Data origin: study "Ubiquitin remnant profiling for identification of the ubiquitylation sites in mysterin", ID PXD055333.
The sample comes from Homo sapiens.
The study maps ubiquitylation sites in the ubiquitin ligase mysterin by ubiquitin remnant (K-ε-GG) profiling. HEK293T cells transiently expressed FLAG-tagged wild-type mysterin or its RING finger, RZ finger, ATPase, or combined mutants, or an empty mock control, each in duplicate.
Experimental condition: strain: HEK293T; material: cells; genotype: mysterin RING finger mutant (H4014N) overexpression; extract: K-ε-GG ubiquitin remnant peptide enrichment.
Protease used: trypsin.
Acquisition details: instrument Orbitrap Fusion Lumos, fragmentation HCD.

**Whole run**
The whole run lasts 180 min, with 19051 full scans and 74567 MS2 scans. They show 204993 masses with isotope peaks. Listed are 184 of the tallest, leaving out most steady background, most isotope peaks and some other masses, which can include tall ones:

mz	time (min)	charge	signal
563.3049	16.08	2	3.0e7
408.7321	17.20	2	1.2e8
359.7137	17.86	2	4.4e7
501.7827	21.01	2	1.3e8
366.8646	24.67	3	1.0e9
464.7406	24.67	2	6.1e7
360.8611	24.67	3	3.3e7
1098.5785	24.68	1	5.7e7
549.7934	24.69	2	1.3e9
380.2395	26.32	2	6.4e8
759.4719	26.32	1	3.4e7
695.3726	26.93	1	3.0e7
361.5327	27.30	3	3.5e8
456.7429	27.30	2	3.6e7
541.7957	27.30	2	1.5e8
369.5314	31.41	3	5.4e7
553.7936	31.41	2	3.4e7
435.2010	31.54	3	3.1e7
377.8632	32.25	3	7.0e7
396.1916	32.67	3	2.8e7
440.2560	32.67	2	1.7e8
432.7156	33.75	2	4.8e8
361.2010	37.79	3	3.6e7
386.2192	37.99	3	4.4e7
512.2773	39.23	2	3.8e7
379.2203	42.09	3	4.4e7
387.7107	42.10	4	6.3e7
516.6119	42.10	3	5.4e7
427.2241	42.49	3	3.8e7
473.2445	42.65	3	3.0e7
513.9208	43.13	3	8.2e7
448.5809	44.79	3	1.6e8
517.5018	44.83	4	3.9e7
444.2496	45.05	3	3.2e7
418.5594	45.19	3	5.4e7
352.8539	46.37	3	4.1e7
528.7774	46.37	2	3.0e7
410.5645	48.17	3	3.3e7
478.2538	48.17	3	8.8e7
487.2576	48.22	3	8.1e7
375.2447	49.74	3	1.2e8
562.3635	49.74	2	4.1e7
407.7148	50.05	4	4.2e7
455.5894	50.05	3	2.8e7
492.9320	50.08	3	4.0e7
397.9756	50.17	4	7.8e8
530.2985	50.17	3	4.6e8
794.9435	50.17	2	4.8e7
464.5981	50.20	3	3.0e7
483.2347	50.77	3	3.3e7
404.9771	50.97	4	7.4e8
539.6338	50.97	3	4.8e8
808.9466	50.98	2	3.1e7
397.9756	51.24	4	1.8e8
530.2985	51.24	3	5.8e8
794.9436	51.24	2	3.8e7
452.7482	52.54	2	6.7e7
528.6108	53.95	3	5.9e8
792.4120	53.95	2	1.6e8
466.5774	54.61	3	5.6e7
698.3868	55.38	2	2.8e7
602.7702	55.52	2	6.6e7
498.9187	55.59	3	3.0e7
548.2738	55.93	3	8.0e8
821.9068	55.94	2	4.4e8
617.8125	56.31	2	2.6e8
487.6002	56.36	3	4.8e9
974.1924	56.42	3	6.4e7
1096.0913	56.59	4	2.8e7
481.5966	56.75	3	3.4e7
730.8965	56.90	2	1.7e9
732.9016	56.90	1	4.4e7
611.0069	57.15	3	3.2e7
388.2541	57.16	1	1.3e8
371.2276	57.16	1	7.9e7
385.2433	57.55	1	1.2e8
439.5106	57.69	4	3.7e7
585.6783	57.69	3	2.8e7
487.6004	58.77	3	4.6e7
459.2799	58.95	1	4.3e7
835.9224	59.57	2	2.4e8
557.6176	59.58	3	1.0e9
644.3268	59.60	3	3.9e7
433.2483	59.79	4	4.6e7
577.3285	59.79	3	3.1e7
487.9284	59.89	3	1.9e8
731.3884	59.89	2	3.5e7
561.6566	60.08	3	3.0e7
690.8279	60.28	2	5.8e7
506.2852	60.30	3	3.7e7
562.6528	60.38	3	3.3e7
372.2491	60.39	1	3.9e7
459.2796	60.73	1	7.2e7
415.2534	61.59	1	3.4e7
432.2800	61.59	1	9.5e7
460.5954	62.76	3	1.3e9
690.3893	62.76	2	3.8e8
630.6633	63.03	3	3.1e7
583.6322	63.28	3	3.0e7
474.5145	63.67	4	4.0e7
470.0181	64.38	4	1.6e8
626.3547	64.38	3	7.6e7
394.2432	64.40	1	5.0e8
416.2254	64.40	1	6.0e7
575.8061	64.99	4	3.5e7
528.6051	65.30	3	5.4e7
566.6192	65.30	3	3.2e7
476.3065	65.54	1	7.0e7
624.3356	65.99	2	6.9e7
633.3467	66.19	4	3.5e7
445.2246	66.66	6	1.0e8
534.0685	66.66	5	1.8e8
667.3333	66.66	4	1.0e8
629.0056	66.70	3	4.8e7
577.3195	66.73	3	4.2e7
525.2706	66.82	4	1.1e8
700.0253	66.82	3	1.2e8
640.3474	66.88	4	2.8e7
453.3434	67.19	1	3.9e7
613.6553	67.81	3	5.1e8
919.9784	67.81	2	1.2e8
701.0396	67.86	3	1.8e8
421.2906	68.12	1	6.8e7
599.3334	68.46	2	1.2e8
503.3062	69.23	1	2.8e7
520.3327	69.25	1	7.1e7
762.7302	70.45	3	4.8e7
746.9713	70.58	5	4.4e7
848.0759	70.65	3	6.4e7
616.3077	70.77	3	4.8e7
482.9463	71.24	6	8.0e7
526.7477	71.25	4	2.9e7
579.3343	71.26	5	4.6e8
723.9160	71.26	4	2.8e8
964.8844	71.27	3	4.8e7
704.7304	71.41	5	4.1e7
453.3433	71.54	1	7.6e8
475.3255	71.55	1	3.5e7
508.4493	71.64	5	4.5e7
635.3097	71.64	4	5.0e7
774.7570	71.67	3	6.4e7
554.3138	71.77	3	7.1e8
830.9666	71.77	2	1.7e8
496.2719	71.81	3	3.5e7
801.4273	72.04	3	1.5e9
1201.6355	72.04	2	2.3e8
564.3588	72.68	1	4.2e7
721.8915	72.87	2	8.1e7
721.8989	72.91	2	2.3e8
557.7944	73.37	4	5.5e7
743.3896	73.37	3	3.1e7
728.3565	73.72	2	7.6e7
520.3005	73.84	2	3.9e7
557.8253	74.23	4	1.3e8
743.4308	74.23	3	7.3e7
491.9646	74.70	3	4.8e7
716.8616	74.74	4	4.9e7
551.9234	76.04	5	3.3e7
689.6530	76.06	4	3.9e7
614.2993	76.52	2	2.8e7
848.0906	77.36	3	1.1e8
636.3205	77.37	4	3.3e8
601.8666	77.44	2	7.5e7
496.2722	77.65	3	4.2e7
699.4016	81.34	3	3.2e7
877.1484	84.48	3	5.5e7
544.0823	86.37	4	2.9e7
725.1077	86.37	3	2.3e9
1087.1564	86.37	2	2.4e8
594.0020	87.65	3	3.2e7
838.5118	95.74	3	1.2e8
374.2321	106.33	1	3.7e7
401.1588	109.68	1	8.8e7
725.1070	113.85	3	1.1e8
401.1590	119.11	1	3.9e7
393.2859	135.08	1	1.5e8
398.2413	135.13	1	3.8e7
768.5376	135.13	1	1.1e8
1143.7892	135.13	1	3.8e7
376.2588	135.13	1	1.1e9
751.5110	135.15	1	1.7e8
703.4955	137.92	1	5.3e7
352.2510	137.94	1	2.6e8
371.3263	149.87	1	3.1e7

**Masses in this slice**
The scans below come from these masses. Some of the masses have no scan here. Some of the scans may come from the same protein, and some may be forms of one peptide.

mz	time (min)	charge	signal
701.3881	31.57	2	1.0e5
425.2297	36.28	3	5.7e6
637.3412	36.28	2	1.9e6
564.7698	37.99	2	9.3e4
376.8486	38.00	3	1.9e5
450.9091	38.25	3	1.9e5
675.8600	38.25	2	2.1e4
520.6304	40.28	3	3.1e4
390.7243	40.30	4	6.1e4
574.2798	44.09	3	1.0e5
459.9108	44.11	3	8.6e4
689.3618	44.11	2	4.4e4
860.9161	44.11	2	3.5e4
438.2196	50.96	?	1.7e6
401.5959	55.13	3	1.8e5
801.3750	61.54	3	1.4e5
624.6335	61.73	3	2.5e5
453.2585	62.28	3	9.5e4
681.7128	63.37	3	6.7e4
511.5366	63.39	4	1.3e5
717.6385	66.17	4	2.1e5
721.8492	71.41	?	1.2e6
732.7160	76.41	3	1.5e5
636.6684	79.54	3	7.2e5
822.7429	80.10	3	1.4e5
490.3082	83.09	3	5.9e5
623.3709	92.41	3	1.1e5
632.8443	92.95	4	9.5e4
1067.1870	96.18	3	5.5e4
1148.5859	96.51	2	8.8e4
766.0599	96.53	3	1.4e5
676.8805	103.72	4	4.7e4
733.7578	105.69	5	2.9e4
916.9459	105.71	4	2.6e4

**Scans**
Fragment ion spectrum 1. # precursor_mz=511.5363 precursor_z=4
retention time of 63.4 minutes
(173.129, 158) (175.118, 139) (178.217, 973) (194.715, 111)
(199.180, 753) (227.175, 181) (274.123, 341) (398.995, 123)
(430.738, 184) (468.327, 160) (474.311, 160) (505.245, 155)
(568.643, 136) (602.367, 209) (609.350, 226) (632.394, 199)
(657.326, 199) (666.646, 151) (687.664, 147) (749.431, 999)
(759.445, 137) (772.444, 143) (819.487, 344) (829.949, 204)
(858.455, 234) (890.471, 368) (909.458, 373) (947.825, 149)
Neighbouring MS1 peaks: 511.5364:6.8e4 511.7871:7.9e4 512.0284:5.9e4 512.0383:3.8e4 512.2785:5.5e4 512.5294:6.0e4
Annotation:
| m/z | ion |
|---|---|
| 632.394 | y6 |
| 772.444 | y13^2 |
| 829.949 | y14^2 |
| 858.455 | y15^2 |
| 227.175 | b2 |
| 199.180 | a2 |
Hits:
#1 LITGDFK(+114.04)QGHSIVVSSLK 85%
#2 something unlisted 15%

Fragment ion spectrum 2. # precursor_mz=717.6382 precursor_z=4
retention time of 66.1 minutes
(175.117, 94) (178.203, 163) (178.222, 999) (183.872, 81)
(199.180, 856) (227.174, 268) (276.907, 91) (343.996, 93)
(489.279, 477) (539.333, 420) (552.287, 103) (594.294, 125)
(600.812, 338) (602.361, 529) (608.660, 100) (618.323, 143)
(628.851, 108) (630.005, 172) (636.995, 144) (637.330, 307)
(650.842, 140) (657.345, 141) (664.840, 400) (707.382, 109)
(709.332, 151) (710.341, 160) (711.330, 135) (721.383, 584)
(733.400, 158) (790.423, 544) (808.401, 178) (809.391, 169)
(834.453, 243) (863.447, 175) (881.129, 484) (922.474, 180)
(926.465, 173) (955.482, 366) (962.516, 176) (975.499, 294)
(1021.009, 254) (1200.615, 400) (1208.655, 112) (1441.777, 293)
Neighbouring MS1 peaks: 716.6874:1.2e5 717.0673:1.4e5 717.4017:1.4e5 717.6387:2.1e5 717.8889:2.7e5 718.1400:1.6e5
Annotation:
| m/z | ion |
|---|---|
| 175.117 | y1 |
| 489.279 | y5 |
| 602.361 | y6 |
| 733.400 | y7 |
| 790.423 | y8 |
| 975.499 | y10 |
| 552.287 | y11^2 |
| 1200.615 | y12 |
| 600.812 | y12^2 |
| 657.345 | y13^2 |
| 881.129 | y24^3 |
| 227.174 | b2 |
| 1441.777 | b12 |
| 721.383 | b12^2 |
| 834.453 | b14^2 |
| 962.516 | y18-H2O^2 |
| 199.180 | a2 |
Hits:
#1 LIPESSGK(+114.04)IHQHILPQGQGMLSGIGR 90%

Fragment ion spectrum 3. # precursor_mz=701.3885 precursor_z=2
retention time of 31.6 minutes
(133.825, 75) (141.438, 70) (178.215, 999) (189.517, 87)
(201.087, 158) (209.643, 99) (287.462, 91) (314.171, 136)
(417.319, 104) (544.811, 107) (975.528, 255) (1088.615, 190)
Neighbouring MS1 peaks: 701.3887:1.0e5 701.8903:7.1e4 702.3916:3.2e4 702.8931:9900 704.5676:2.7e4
Annotation:
| m/z | ion |
|---|---|
| 975.528 | y8 |
| 1088.615 | y9 |
| 544.811 | y9^2 |
| 201.087 | b2 |
| 314.171 | b3 |
Hits:
#1 AEIIADKQSGK(+114.04)K 50%
#2 AEIIADK(+114.04)QSGKK 30%
#3 AEIIADKQSGKK(+114.04) 5%

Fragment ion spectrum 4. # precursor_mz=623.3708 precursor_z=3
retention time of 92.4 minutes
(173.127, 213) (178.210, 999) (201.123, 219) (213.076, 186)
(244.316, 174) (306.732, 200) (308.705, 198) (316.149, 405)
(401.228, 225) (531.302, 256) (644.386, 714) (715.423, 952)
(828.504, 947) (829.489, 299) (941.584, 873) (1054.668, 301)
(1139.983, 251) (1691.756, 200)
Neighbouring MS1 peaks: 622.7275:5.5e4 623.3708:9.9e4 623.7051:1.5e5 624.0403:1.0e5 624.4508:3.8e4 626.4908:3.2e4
Annotation:
| m/z | ion |
|---|---|
| 531.302 | y3 |
| 644.386 | y4 |
| 715.423 | y5 |
| 828.504 | y6 |
| 941.584 | y7 |
| 1054.668 | y8 |
| 201.123 | b2 |
| 316.149 | b3 |
| 173.127 | a2 |
Hits:
#1 LSDLVNTAILIALNK(+114.04)R 99%

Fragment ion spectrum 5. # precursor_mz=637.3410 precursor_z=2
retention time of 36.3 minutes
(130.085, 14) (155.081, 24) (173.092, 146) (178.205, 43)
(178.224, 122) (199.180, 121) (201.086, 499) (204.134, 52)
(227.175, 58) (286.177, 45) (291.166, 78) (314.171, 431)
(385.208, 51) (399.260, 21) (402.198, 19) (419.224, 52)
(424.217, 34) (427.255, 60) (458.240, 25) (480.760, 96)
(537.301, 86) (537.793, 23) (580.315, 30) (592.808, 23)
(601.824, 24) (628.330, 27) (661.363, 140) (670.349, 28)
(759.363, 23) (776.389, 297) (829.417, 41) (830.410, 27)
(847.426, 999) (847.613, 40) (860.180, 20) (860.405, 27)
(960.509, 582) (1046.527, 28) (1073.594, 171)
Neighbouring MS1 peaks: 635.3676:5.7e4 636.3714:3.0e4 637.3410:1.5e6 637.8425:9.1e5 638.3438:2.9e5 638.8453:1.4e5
Annotation:
| m/z | ion |
|---|---|
| 204.134 | y2 |
| 291.166 | y3 |
| 419.224 | y4 |
| 661.363 | y5 |
| 776.389 | y6 |
| 847.426 | y7 |
| 424.217 | y7^2 |
| 960.509 | y8 |
| 480.760 | y8^2 |
| 1073.594 | y9 |
| 537.301 | y9^2 |
| 601.824 | y10^2 |
| 201.086 | b2 |
| 314.171 | b3 |
| 427.255 | b4 |
| 130.085 | y1-NH3 |
| 402.198 | y4-NH3 |
| 759.363 | y6-NH3 |
| 829.417 | y7-H2O |
| 173.092 | a2 |
| 286.177 | a3 |
| 399.260 | a4 |
| 628.330 | prec-H2O^2 |
| 199.180 | II-CO internal |
| 227.175 | II internal |
Hits:
#1 AEIIADK(+114.04)QSGK 99%

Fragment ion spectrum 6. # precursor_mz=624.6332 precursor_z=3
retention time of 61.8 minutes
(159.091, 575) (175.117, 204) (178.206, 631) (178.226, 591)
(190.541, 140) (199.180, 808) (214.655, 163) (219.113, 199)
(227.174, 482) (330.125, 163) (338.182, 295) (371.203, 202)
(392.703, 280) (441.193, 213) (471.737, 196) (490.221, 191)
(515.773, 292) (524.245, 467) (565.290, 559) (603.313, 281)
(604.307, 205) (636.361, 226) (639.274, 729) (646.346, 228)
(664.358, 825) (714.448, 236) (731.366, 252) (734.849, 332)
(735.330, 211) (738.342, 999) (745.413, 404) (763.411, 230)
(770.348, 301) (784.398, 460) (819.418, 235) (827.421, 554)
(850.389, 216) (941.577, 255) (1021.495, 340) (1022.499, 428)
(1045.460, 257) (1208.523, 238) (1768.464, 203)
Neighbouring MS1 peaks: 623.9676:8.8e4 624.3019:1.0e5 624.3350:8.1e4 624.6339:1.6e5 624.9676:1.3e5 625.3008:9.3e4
Annotation:
| m/z | ion |
|---|---|
| 770.348 | y7 |
| 1045.460 | y9 |
| 1208.523 | y10 |
| 565.290 | b5 |
| 664.358 | b6 |
| 827.421 | b7 |
| 734.849 | b12^2 |
| 639.274 | y6-NH3 |
| 441.193 | y8-NH3^2 |
| 646.346 | b6-H2O |
| 636.361 | a6 |
Hits:
#1 RGFGFVYFQNHDAADK 90%

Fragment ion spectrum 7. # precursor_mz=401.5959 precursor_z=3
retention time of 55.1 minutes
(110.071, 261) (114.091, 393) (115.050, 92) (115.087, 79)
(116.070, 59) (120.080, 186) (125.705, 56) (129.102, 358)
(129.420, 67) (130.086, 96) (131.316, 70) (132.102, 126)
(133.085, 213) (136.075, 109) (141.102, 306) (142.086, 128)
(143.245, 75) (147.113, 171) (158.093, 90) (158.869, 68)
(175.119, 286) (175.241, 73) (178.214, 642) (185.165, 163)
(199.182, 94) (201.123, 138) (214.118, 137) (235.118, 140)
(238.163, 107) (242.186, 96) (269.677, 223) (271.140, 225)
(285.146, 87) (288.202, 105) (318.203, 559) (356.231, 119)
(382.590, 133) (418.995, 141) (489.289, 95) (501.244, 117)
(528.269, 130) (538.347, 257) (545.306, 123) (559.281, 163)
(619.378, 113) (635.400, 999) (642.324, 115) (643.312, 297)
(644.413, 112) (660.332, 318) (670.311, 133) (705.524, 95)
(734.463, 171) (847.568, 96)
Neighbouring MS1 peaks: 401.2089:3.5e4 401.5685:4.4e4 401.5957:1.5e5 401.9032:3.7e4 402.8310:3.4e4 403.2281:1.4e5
Annotation:
| m/z | ion |
|---|---|
| 175.119 | y1 |
| 288.202 | y2 |
| 538.347 | y4 |
| 269.677 | y4^2 |
| 635.400 | y5 |
| 318.203 | y5^2 |
| 734.463 | y6 |
| 356.231 | b2 |
| 158.093 | y1-NH3 |
| 110.071 | Imm-H |
Hits:
#1 LK(+114.04)IVPHLLR 99%

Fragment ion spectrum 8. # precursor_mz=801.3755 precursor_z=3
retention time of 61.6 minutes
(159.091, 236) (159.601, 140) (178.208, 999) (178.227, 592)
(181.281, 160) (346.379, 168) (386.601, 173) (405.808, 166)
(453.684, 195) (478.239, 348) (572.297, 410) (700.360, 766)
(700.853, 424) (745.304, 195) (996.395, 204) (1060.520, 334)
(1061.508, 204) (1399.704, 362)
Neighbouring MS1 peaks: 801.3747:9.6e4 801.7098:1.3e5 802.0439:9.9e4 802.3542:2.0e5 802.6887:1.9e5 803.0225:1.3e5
Annotation:
| m/z | ion |
|---|---|
| 572.297 | y4 |
| 700.360 | y5 |
| 1060.520 | y9 |
| 1399.704 | y11 |
| 159.091 | Imm-W |
Hits:
#1 WNSDDLNASPK(+114.04)TSATQPWNR 60%
#2 something unlisted 40%

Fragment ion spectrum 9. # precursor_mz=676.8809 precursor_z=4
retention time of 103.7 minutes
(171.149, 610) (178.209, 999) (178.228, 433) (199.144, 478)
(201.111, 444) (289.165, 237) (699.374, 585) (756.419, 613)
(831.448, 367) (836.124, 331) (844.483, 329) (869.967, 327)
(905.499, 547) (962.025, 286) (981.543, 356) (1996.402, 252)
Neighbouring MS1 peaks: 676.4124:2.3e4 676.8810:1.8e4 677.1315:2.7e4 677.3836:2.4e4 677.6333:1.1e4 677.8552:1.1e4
Annotation:
| m/z | ion |
|---|---|
| 844.483 | y8 |
| 981.543 | y9 |
| 699.374 | y13^2 |
| 869.967 | y16^2 |
| 905.499 | y17^2 |
| 962.025 | y18^2 |
| 836.124 | y23^3 |
| 199.144 | b2 |
| 171.149 | a2 |
Hits:
#1 VVVGNK(+114.04)ALADILSESLHSLATSLPR 90%

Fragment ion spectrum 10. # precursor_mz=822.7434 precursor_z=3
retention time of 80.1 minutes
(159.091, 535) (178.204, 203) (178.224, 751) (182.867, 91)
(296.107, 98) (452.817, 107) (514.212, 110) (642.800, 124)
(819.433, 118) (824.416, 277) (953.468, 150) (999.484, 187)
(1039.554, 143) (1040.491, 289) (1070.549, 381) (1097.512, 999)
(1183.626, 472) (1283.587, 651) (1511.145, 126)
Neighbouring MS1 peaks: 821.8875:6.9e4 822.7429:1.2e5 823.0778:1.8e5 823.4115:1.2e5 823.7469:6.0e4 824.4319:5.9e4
Annotation:
| m/z | ion |
|---|---|
| 824.416 | y7 |
| 1040.491 | y9 |
| 1097.512 | y10 |
| 1283.587 | y11 |
| 1070.549 | b9 |
| 1183.626 | b10 |
| 159.091 | Imm-W |
Hits:
#1 ALK(+114.04)ENITDAIWGSESNYEAIK 90%

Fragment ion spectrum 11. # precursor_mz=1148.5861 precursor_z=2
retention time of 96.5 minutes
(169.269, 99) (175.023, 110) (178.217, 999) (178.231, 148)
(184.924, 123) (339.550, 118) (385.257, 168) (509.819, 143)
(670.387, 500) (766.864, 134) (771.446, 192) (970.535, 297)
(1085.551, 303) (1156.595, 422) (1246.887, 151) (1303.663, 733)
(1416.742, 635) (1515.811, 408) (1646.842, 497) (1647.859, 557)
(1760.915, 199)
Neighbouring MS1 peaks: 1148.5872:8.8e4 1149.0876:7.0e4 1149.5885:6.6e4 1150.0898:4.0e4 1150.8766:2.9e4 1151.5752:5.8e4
Annotation:
| m/z | ion |
|---|---|
| 385.257 | y3 |
| 670.387 | y6 |
| 771.446 | y7 |
| 970.535 | y9 |
| 1085.551 | y10 |
| 1156.595 | y11 |
| 1303.663 | y12 |
| 1416.742 | y13 |
| 1515.811 | y14 |
| 1646.842 | y15 |
Hits:
#1 GAGSYTIMVLFADQATPTSPIR 90%

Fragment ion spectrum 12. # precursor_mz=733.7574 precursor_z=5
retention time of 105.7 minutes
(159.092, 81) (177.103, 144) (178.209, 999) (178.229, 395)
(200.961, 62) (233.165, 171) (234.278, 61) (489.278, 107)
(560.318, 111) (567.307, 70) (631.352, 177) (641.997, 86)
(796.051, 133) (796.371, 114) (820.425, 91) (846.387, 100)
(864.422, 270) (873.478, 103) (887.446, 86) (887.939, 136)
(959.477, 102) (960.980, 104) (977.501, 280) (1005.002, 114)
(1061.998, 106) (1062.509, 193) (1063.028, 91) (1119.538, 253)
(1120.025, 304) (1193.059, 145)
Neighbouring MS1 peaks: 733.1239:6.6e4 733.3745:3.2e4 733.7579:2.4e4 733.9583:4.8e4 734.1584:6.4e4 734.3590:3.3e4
Annotation:
| m/z | ion |
|---|---|
| 489.278 | y4 |
| 560.318 | y5 |
| 631.352 | y6 |
| 873.478 | y7 |
| 887.446 | y15^2 |
| 960.980 | y16^2 |
| 1061.998 | y18^2 |
| 1119.538 | y19^2 |
| 1193.059 | y20^2 |
| 864.422 | b8 |
| 977.501 | b9 |
| 567.307 | b11^2 |
| 846.387 | b8-H2O |
| 959.477 | b9-H2O |
| 233.165 | a2 |
| 1062.509 | y18^2+i |
Hits:
#1 FISDKDASIVGFFDDSFSEAHSEFLK(+114.04)AASNLR 90%

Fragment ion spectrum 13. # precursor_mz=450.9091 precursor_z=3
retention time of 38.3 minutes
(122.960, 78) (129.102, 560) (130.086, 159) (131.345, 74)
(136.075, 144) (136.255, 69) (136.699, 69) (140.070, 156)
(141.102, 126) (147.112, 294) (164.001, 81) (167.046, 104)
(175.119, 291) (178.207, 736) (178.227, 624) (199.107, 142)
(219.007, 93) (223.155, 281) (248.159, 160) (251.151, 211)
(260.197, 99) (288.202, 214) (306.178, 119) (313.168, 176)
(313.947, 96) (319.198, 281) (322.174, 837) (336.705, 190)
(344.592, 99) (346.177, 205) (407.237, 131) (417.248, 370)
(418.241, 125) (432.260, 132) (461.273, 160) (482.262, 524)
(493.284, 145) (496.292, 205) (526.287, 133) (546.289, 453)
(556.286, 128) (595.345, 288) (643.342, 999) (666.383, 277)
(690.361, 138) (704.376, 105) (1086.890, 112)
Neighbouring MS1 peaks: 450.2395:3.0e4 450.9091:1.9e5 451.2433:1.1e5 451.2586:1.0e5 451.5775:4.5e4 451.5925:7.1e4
Annotation:
| m/z | ion |
|---|---|
| 175.119 | y1 |
| 288.202 | y2 |
| 417.248 | y3 |
| 546.289 | y4 |
| 643.342 | y5 |
| 322.174 | y5^2 |
| 251.151 | b2 |
| 493.284 | b3 |
| 313.168 | y5-H2O^2 |
| 690.361 | b5-H2O |
| 346.177 | b5-NH3^2 |
| 223.155 | a2 |
Hits:
#1 HIK(+114.04)TNPEELR 99%

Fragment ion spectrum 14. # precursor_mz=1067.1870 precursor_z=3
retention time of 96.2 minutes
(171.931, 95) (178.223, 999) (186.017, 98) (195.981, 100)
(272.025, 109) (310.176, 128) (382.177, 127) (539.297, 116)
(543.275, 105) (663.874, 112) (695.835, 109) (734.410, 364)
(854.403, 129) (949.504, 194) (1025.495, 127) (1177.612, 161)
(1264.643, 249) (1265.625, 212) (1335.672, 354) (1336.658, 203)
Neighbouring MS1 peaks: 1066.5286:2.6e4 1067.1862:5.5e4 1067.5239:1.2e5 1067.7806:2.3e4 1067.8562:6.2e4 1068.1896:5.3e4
Annotation:
| m/z | ion |
|---|---|
| 310.176 | y2 |
| 734.410 | y6 |
| 949.504 | y8 |
| 1177.612 | y10 |
| 1264.643 | y11 |
| 1335.672 | y12 |
Hits:
#1 TPDGQGLSTYK(+114.04)ELC(+57.02)SLASDLSQPDLVYK 60%
#2 something unlisted 40%

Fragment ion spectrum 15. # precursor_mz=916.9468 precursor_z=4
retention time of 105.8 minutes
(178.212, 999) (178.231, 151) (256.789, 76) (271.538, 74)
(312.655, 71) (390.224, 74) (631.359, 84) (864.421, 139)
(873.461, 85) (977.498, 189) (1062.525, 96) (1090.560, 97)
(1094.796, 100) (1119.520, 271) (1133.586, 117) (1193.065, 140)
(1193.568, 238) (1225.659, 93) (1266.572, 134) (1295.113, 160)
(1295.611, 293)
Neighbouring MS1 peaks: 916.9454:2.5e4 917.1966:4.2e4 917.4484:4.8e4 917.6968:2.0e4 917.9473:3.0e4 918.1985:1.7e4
Same neutral mass as scan 12, in a different charge state and at about the same time. Shared peaks include that scan's b8, b9, y6, y19^2 and y20^2.
Annotation:
| m/z | ion |
|---|---|
| 631.359 | y6 |
| 1119.520 | y19^2 |
| 1193.065 | y20^2 |
| 1295.113 | y22^2 |
| 864.421 | b8 |
| 977.498 | b9 |
| 1133.586 | b11 |
| 1266.572 | b23^2 |
| 1193.568 | y20^2+i |
| 1295.611 | y22^2+i |
Hits:
#1 FISDKDASIVGFFDDSFSEAHSEFLK(+114.04)AASNLR 90%

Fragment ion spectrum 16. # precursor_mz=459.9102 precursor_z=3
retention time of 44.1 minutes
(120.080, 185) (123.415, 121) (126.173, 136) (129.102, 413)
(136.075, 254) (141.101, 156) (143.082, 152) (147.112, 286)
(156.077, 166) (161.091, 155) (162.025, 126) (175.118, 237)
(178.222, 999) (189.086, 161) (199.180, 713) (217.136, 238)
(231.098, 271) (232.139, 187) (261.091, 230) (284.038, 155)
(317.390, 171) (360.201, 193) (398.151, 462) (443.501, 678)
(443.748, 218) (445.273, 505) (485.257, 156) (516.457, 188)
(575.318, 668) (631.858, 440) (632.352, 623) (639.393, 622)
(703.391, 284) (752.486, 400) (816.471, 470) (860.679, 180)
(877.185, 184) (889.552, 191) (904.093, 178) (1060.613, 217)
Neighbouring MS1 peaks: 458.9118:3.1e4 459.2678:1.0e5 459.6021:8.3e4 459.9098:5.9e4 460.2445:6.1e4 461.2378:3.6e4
Annotation:
| m/z | ion |
|---|---|
| 175.118 | y1 |
| 232.139 | y2 |
| 360.201 | y3 |
| 703.391 | y5 |
| 816.471 | y6 |
| 1060.613 | y8 |
| 189.086 | b2 |
| 161.091 | a2 |
Hits:
#1 STEMILTK(+114.04)QGR 99%

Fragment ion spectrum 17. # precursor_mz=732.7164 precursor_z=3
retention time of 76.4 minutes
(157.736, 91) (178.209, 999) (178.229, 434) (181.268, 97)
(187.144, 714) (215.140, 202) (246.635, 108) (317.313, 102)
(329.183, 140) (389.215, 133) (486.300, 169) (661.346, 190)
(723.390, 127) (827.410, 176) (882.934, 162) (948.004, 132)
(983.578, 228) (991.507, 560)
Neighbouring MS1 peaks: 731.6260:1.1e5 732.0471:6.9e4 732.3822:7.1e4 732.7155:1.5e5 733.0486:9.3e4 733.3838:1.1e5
Annotation:
| m/z | ion |
|---|---|
| 486.300 | y4 |
| 827.410 | y13^2 |
| 948.004 | y15^2 |
| 991.507 | y16^2 |
| 215.140 | b2 |
| 882.934 | y14-NH3^2 |
| 187.144 | a2 |
| 329.183 | SLQ internal |
Hits:
#1 TLSLQFVHHIC(+57.02)ITC(+57.02)PEIK 60%
#2 something unlisted 40%

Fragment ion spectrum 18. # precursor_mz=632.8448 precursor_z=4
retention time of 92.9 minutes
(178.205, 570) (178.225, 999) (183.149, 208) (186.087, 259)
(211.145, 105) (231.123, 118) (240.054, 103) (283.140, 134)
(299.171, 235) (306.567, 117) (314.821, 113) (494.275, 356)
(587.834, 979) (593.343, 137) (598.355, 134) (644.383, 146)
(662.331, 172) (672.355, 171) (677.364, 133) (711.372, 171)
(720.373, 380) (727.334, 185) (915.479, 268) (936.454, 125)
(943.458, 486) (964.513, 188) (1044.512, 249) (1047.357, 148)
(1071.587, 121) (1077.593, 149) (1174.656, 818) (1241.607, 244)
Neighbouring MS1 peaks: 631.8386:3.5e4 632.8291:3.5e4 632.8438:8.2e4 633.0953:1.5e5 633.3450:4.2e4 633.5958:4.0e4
Annotation:
| m/z | ion |
|---|---|
| 494.275 | y4 |
| 593.343 | y5 |
| 964.513 | y7 |
| 1077.593 | y8 |
| 1174.656 | y9 |
| 587.834 | y9^2 |
| 644.383 | y10^2 |
| 943.458 | b7 |
| 1241.607 | b10 |
| 183.149 | IP-CO internal |
| 186.087 | GQ internal |
| 211.145 | IP internal |
| 299.171 | IGQ internal |
Hits:
#1 FKLDEFYIGQIPLK(+114.04)EVTFAR 90%

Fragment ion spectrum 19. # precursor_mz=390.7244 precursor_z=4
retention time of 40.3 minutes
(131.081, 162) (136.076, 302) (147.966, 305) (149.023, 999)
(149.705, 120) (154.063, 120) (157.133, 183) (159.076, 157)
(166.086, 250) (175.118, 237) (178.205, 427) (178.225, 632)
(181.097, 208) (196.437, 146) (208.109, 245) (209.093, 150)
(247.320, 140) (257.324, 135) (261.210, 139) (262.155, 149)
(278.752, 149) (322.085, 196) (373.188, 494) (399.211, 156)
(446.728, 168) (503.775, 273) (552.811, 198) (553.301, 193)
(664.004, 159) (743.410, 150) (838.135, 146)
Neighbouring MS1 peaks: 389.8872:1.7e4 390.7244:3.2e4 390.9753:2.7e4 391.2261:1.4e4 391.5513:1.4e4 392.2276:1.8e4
Annotation:
| m/z | ion |
|---|---|
| 175.118 | y1 |
| 262.155 | y2 |
| 399.211 | y3 |
| 446.728 | y6^2 |
| 552.811 | y8^2 |
Hits:
#1 LSAAIVLK(+114.04)NHHSR 90%

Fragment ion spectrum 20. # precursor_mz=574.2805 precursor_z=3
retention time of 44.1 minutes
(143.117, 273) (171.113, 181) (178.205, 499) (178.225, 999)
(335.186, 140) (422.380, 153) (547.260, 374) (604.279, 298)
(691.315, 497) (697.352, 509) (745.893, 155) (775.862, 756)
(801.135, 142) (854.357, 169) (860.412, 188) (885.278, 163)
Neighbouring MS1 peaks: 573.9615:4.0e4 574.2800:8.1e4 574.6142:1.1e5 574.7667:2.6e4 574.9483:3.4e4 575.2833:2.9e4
Annotation:
| m/z | ion |
|---|---|
| 547.260 | y7 |
| 604.279 | y8 |
| 691.315 | y9 |
| 775.862 | y15^2 |
| 171.113 | b2 |
| 143.117 | a2 |
| 697.352 | PK(+114.04)EDI internal |
| 860.412 | PK(+114.04)EDIY internal |
Hits:
#1 AVPK(+114.04)EDIYSGGGGGGSR 90%

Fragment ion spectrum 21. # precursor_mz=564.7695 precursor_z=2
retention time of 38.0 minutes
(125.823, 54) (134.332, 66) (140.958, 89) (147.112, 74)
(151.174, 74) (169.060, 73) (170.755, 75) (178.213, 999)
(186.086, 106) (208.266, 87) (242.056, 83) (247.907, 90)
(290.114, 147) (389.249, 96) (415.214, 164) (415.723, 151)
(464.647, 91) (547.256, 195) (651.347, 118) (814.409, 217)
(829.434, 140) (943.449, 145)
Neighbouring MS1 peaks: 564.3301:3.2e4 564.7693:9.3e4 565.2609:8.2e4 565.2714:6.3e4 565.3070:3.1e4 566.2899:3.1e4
Annotation:
| m/z | ion |
|---|---|
| 147.112 | y1 |
| 389.249 | y2 |
| 651.347 | y4 |
| 814.409 | y5 |
| 943.449 | y6 |
| 186.086 | b2 |
| 169.060 | b2-NH3 |
Hits:
#1 ANEYDFK(+114.04)K 98%

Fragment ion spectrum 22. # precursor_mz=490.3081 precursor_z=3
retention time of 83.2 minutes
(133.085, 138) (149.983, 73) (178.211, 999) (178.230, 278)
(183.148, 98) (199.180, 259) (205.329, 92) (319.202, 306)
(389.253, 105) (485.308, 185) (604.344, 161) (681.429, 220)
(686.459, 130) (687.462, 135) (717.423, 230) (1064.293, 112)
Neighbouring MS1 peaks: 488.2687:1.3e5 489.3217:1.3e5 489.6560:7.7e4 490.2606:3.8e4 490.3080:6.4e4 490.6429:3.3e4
Annotation:
| m/z | ion |
|---|---|
| 389.253 | y2 |
| 604.344 | y4 |
| 717.423 | y5 |
| 199.180 | a2 |
Hits:
#1 LIALLEVLSQK(+114.04)K 70%
#2 LIALLEVLSQKK(+114.04) 20%

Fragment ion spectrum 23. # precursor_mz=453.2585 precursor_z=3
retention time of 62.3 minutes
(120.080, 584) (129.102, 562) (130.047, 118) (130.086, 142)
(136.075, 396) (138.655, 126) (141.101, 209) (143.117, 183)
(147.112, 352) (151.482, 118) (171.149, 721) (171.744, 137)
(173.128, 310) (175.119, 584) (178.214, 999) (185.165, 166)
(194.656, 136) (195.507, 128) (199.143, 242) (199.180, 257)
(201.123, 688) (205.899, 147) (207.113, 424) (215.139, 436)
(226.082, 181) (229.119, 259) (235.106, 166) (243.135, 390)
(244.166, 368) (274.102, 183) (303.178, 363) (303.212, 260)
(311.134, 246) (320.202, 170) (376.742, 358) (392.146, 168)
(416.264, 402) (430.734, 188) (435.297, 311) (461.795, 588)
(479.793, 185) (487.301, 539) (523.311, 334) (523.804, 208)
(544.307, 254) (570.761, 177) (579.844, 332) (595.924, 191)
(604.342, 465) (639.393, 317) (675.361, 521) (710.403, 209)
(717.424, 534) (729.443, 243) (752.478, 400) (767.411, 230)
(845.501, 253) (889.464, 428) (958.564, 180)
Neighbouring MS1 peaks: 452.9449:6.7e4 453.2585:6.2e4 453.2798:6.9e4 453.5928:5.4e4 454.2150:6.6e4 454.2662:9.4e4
Annotation:
| m/z | ion |
|---|---|
| 175.119 | y1 |
| 303.178 | y2 |
| 416.264 | y3 |
| 487.301 | y4 |
| 729.443 | y5 |
| 889.464 | y6 |
| 243.135 | b2 |
| 215.139 | a2 |
Hits:
#1 LEILC(+57.02)K(+114.04)ALQR 98%

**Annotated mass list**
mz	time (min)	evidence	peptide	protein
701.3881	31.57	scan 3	AEIIADKQSGK(+114.04)K (site uncertain)	HNRNPA0
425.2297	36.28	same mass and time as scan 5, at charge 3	AEIIADK(+114.04)QSGK	HNRNPA0
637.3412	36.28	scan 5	AEIIADK(+114.04)QSGK	HNRNPA0
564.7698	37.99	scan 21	ANEYDFK(+114.04)K	NUP133
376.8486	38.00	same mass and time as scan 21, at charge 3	ANEYDFK(+114.04)K	NUP133
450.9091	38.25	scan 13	HIK(+114.04)TNPEELR	TTI1
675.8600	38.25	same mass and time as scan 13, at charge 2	HIK(+114.04)TNPEELR	TTI1
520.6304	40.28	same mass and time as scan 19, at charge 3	LSAAIVLK(+114.04)NHHSR	NUP133
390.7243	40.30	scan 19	LSAAIVLK(+114.04)NHHSR	NUP133
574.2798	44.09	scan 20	AVPK(+114.04)EDIYSGGGGGGSR	HNRNPA0
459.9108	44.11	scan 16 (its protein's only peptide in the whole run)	STEMILTK(+114.04)QGR	MGA (rests on one peptide)
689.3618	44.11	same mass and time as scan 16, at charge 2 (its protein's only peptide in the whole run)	STEMILTK(+114.04)QGR	MGA (rests on one peptide)
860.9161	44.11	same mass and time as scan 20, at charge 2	AVPK(+114.04)EDIYSGGGGGGSR	HNRNPA0
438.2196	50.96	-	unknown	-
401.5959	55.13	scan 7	LK(+114.04)IVPHLLR	ECPAS
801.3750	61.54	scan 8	WNSDDLNASPK(+114.04)TSATQPWNR (uncertain)	TTI1, if the peptide is right
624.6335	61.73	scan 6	RGFGFVYFQNHDAADK	HNRNPA0
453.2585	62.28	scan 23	LEILC(+57.02)K(+114.04)ALQR	NUP133
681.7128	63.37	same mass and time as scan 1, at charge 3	LITGDFK(+114.04)QGHSIVVSSLK	TTI1
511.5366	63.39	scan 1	LITGDFK(+114.04)QGHSIVVSSLK	TTI1
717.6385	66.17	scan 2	LIPESSGK(+114.04)IHQHILPQGQGMLSGIGR	NUP133
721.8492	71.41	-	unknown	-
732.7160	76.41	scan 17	TLSLQFVHHIC(+57.02)ITC(+57.02)PEIK (uncertain)	ECPAS, if the peptide is right
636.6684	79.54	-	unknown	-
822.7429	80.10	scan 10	ALK(+114.04)ENITDAIWGSESNYEAIK	NUP133
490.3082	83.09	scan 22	LIALLEVLSQK(+114.04)K (site uncertain)	FLNA
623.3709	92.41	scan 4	LSDLVNTAILIALNK(+114.04)R	NUP133
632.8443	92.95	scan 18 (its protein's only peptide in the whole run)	FKLDEFYIGQIPLK(+114.04)EVTFAR	SETD1A (rests on one peptide)
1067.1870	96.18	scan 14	TPDGQGLSTYK(+114.04)ELC(+57.02)SLASDLSQPDLVYK (uncertain)	ECPAS, if the peptide is right
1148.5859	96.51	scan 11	GAGSYTIMVLFADQATPTSPIR	FLNA
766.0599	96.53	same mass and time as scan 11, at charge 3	GAGSYTIMVLFADQATPTSPIR	FLNA
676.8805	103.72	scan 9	VVVGNK(+114.04)ALADILSESLHSLATSLPR	TTI1
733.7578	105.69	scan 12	FISDKDASIVGFFDDSFSEAHSEFLK(+114.04)AASNLR	PDIA3
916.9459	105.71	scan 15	FISDKDASIVGFFDDSFSEAHSEFLK(+114.04)AASNLR	PDIA3

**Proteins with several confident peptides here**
- Scans 1, 9 and 13: 3 peptides of TELO2-interacting protein 1 homolog (TTI1, O43156). These scans cover residues 220-237, 363-387 and 545-554 of its 1089 residues. Scan 8 may belong here too.
- Scans 2, 4, 10, 19, 21 and 23: 6 peptides of Nuclear pore complex protein Nup133 (NUP133, Q8WUM0). These scans cover residues 232-257, 315-335, 647-675, 1043-1050 and 1071-1080 of its 1156 residues.
- Scans 3, 5, 6 and 20: 4 peptides of Heterogeneous nuclear ribonucleoprotein A0 (HNRNPA0, Q13151). These scans cover residues 127-154 and 173-189 of its 305 residues.
- Scans 11 and 22: 2 peptides of Filamin-A (FLNA, P21333). These scans cover residues 77-88 and 842-863 of its 2647 residues.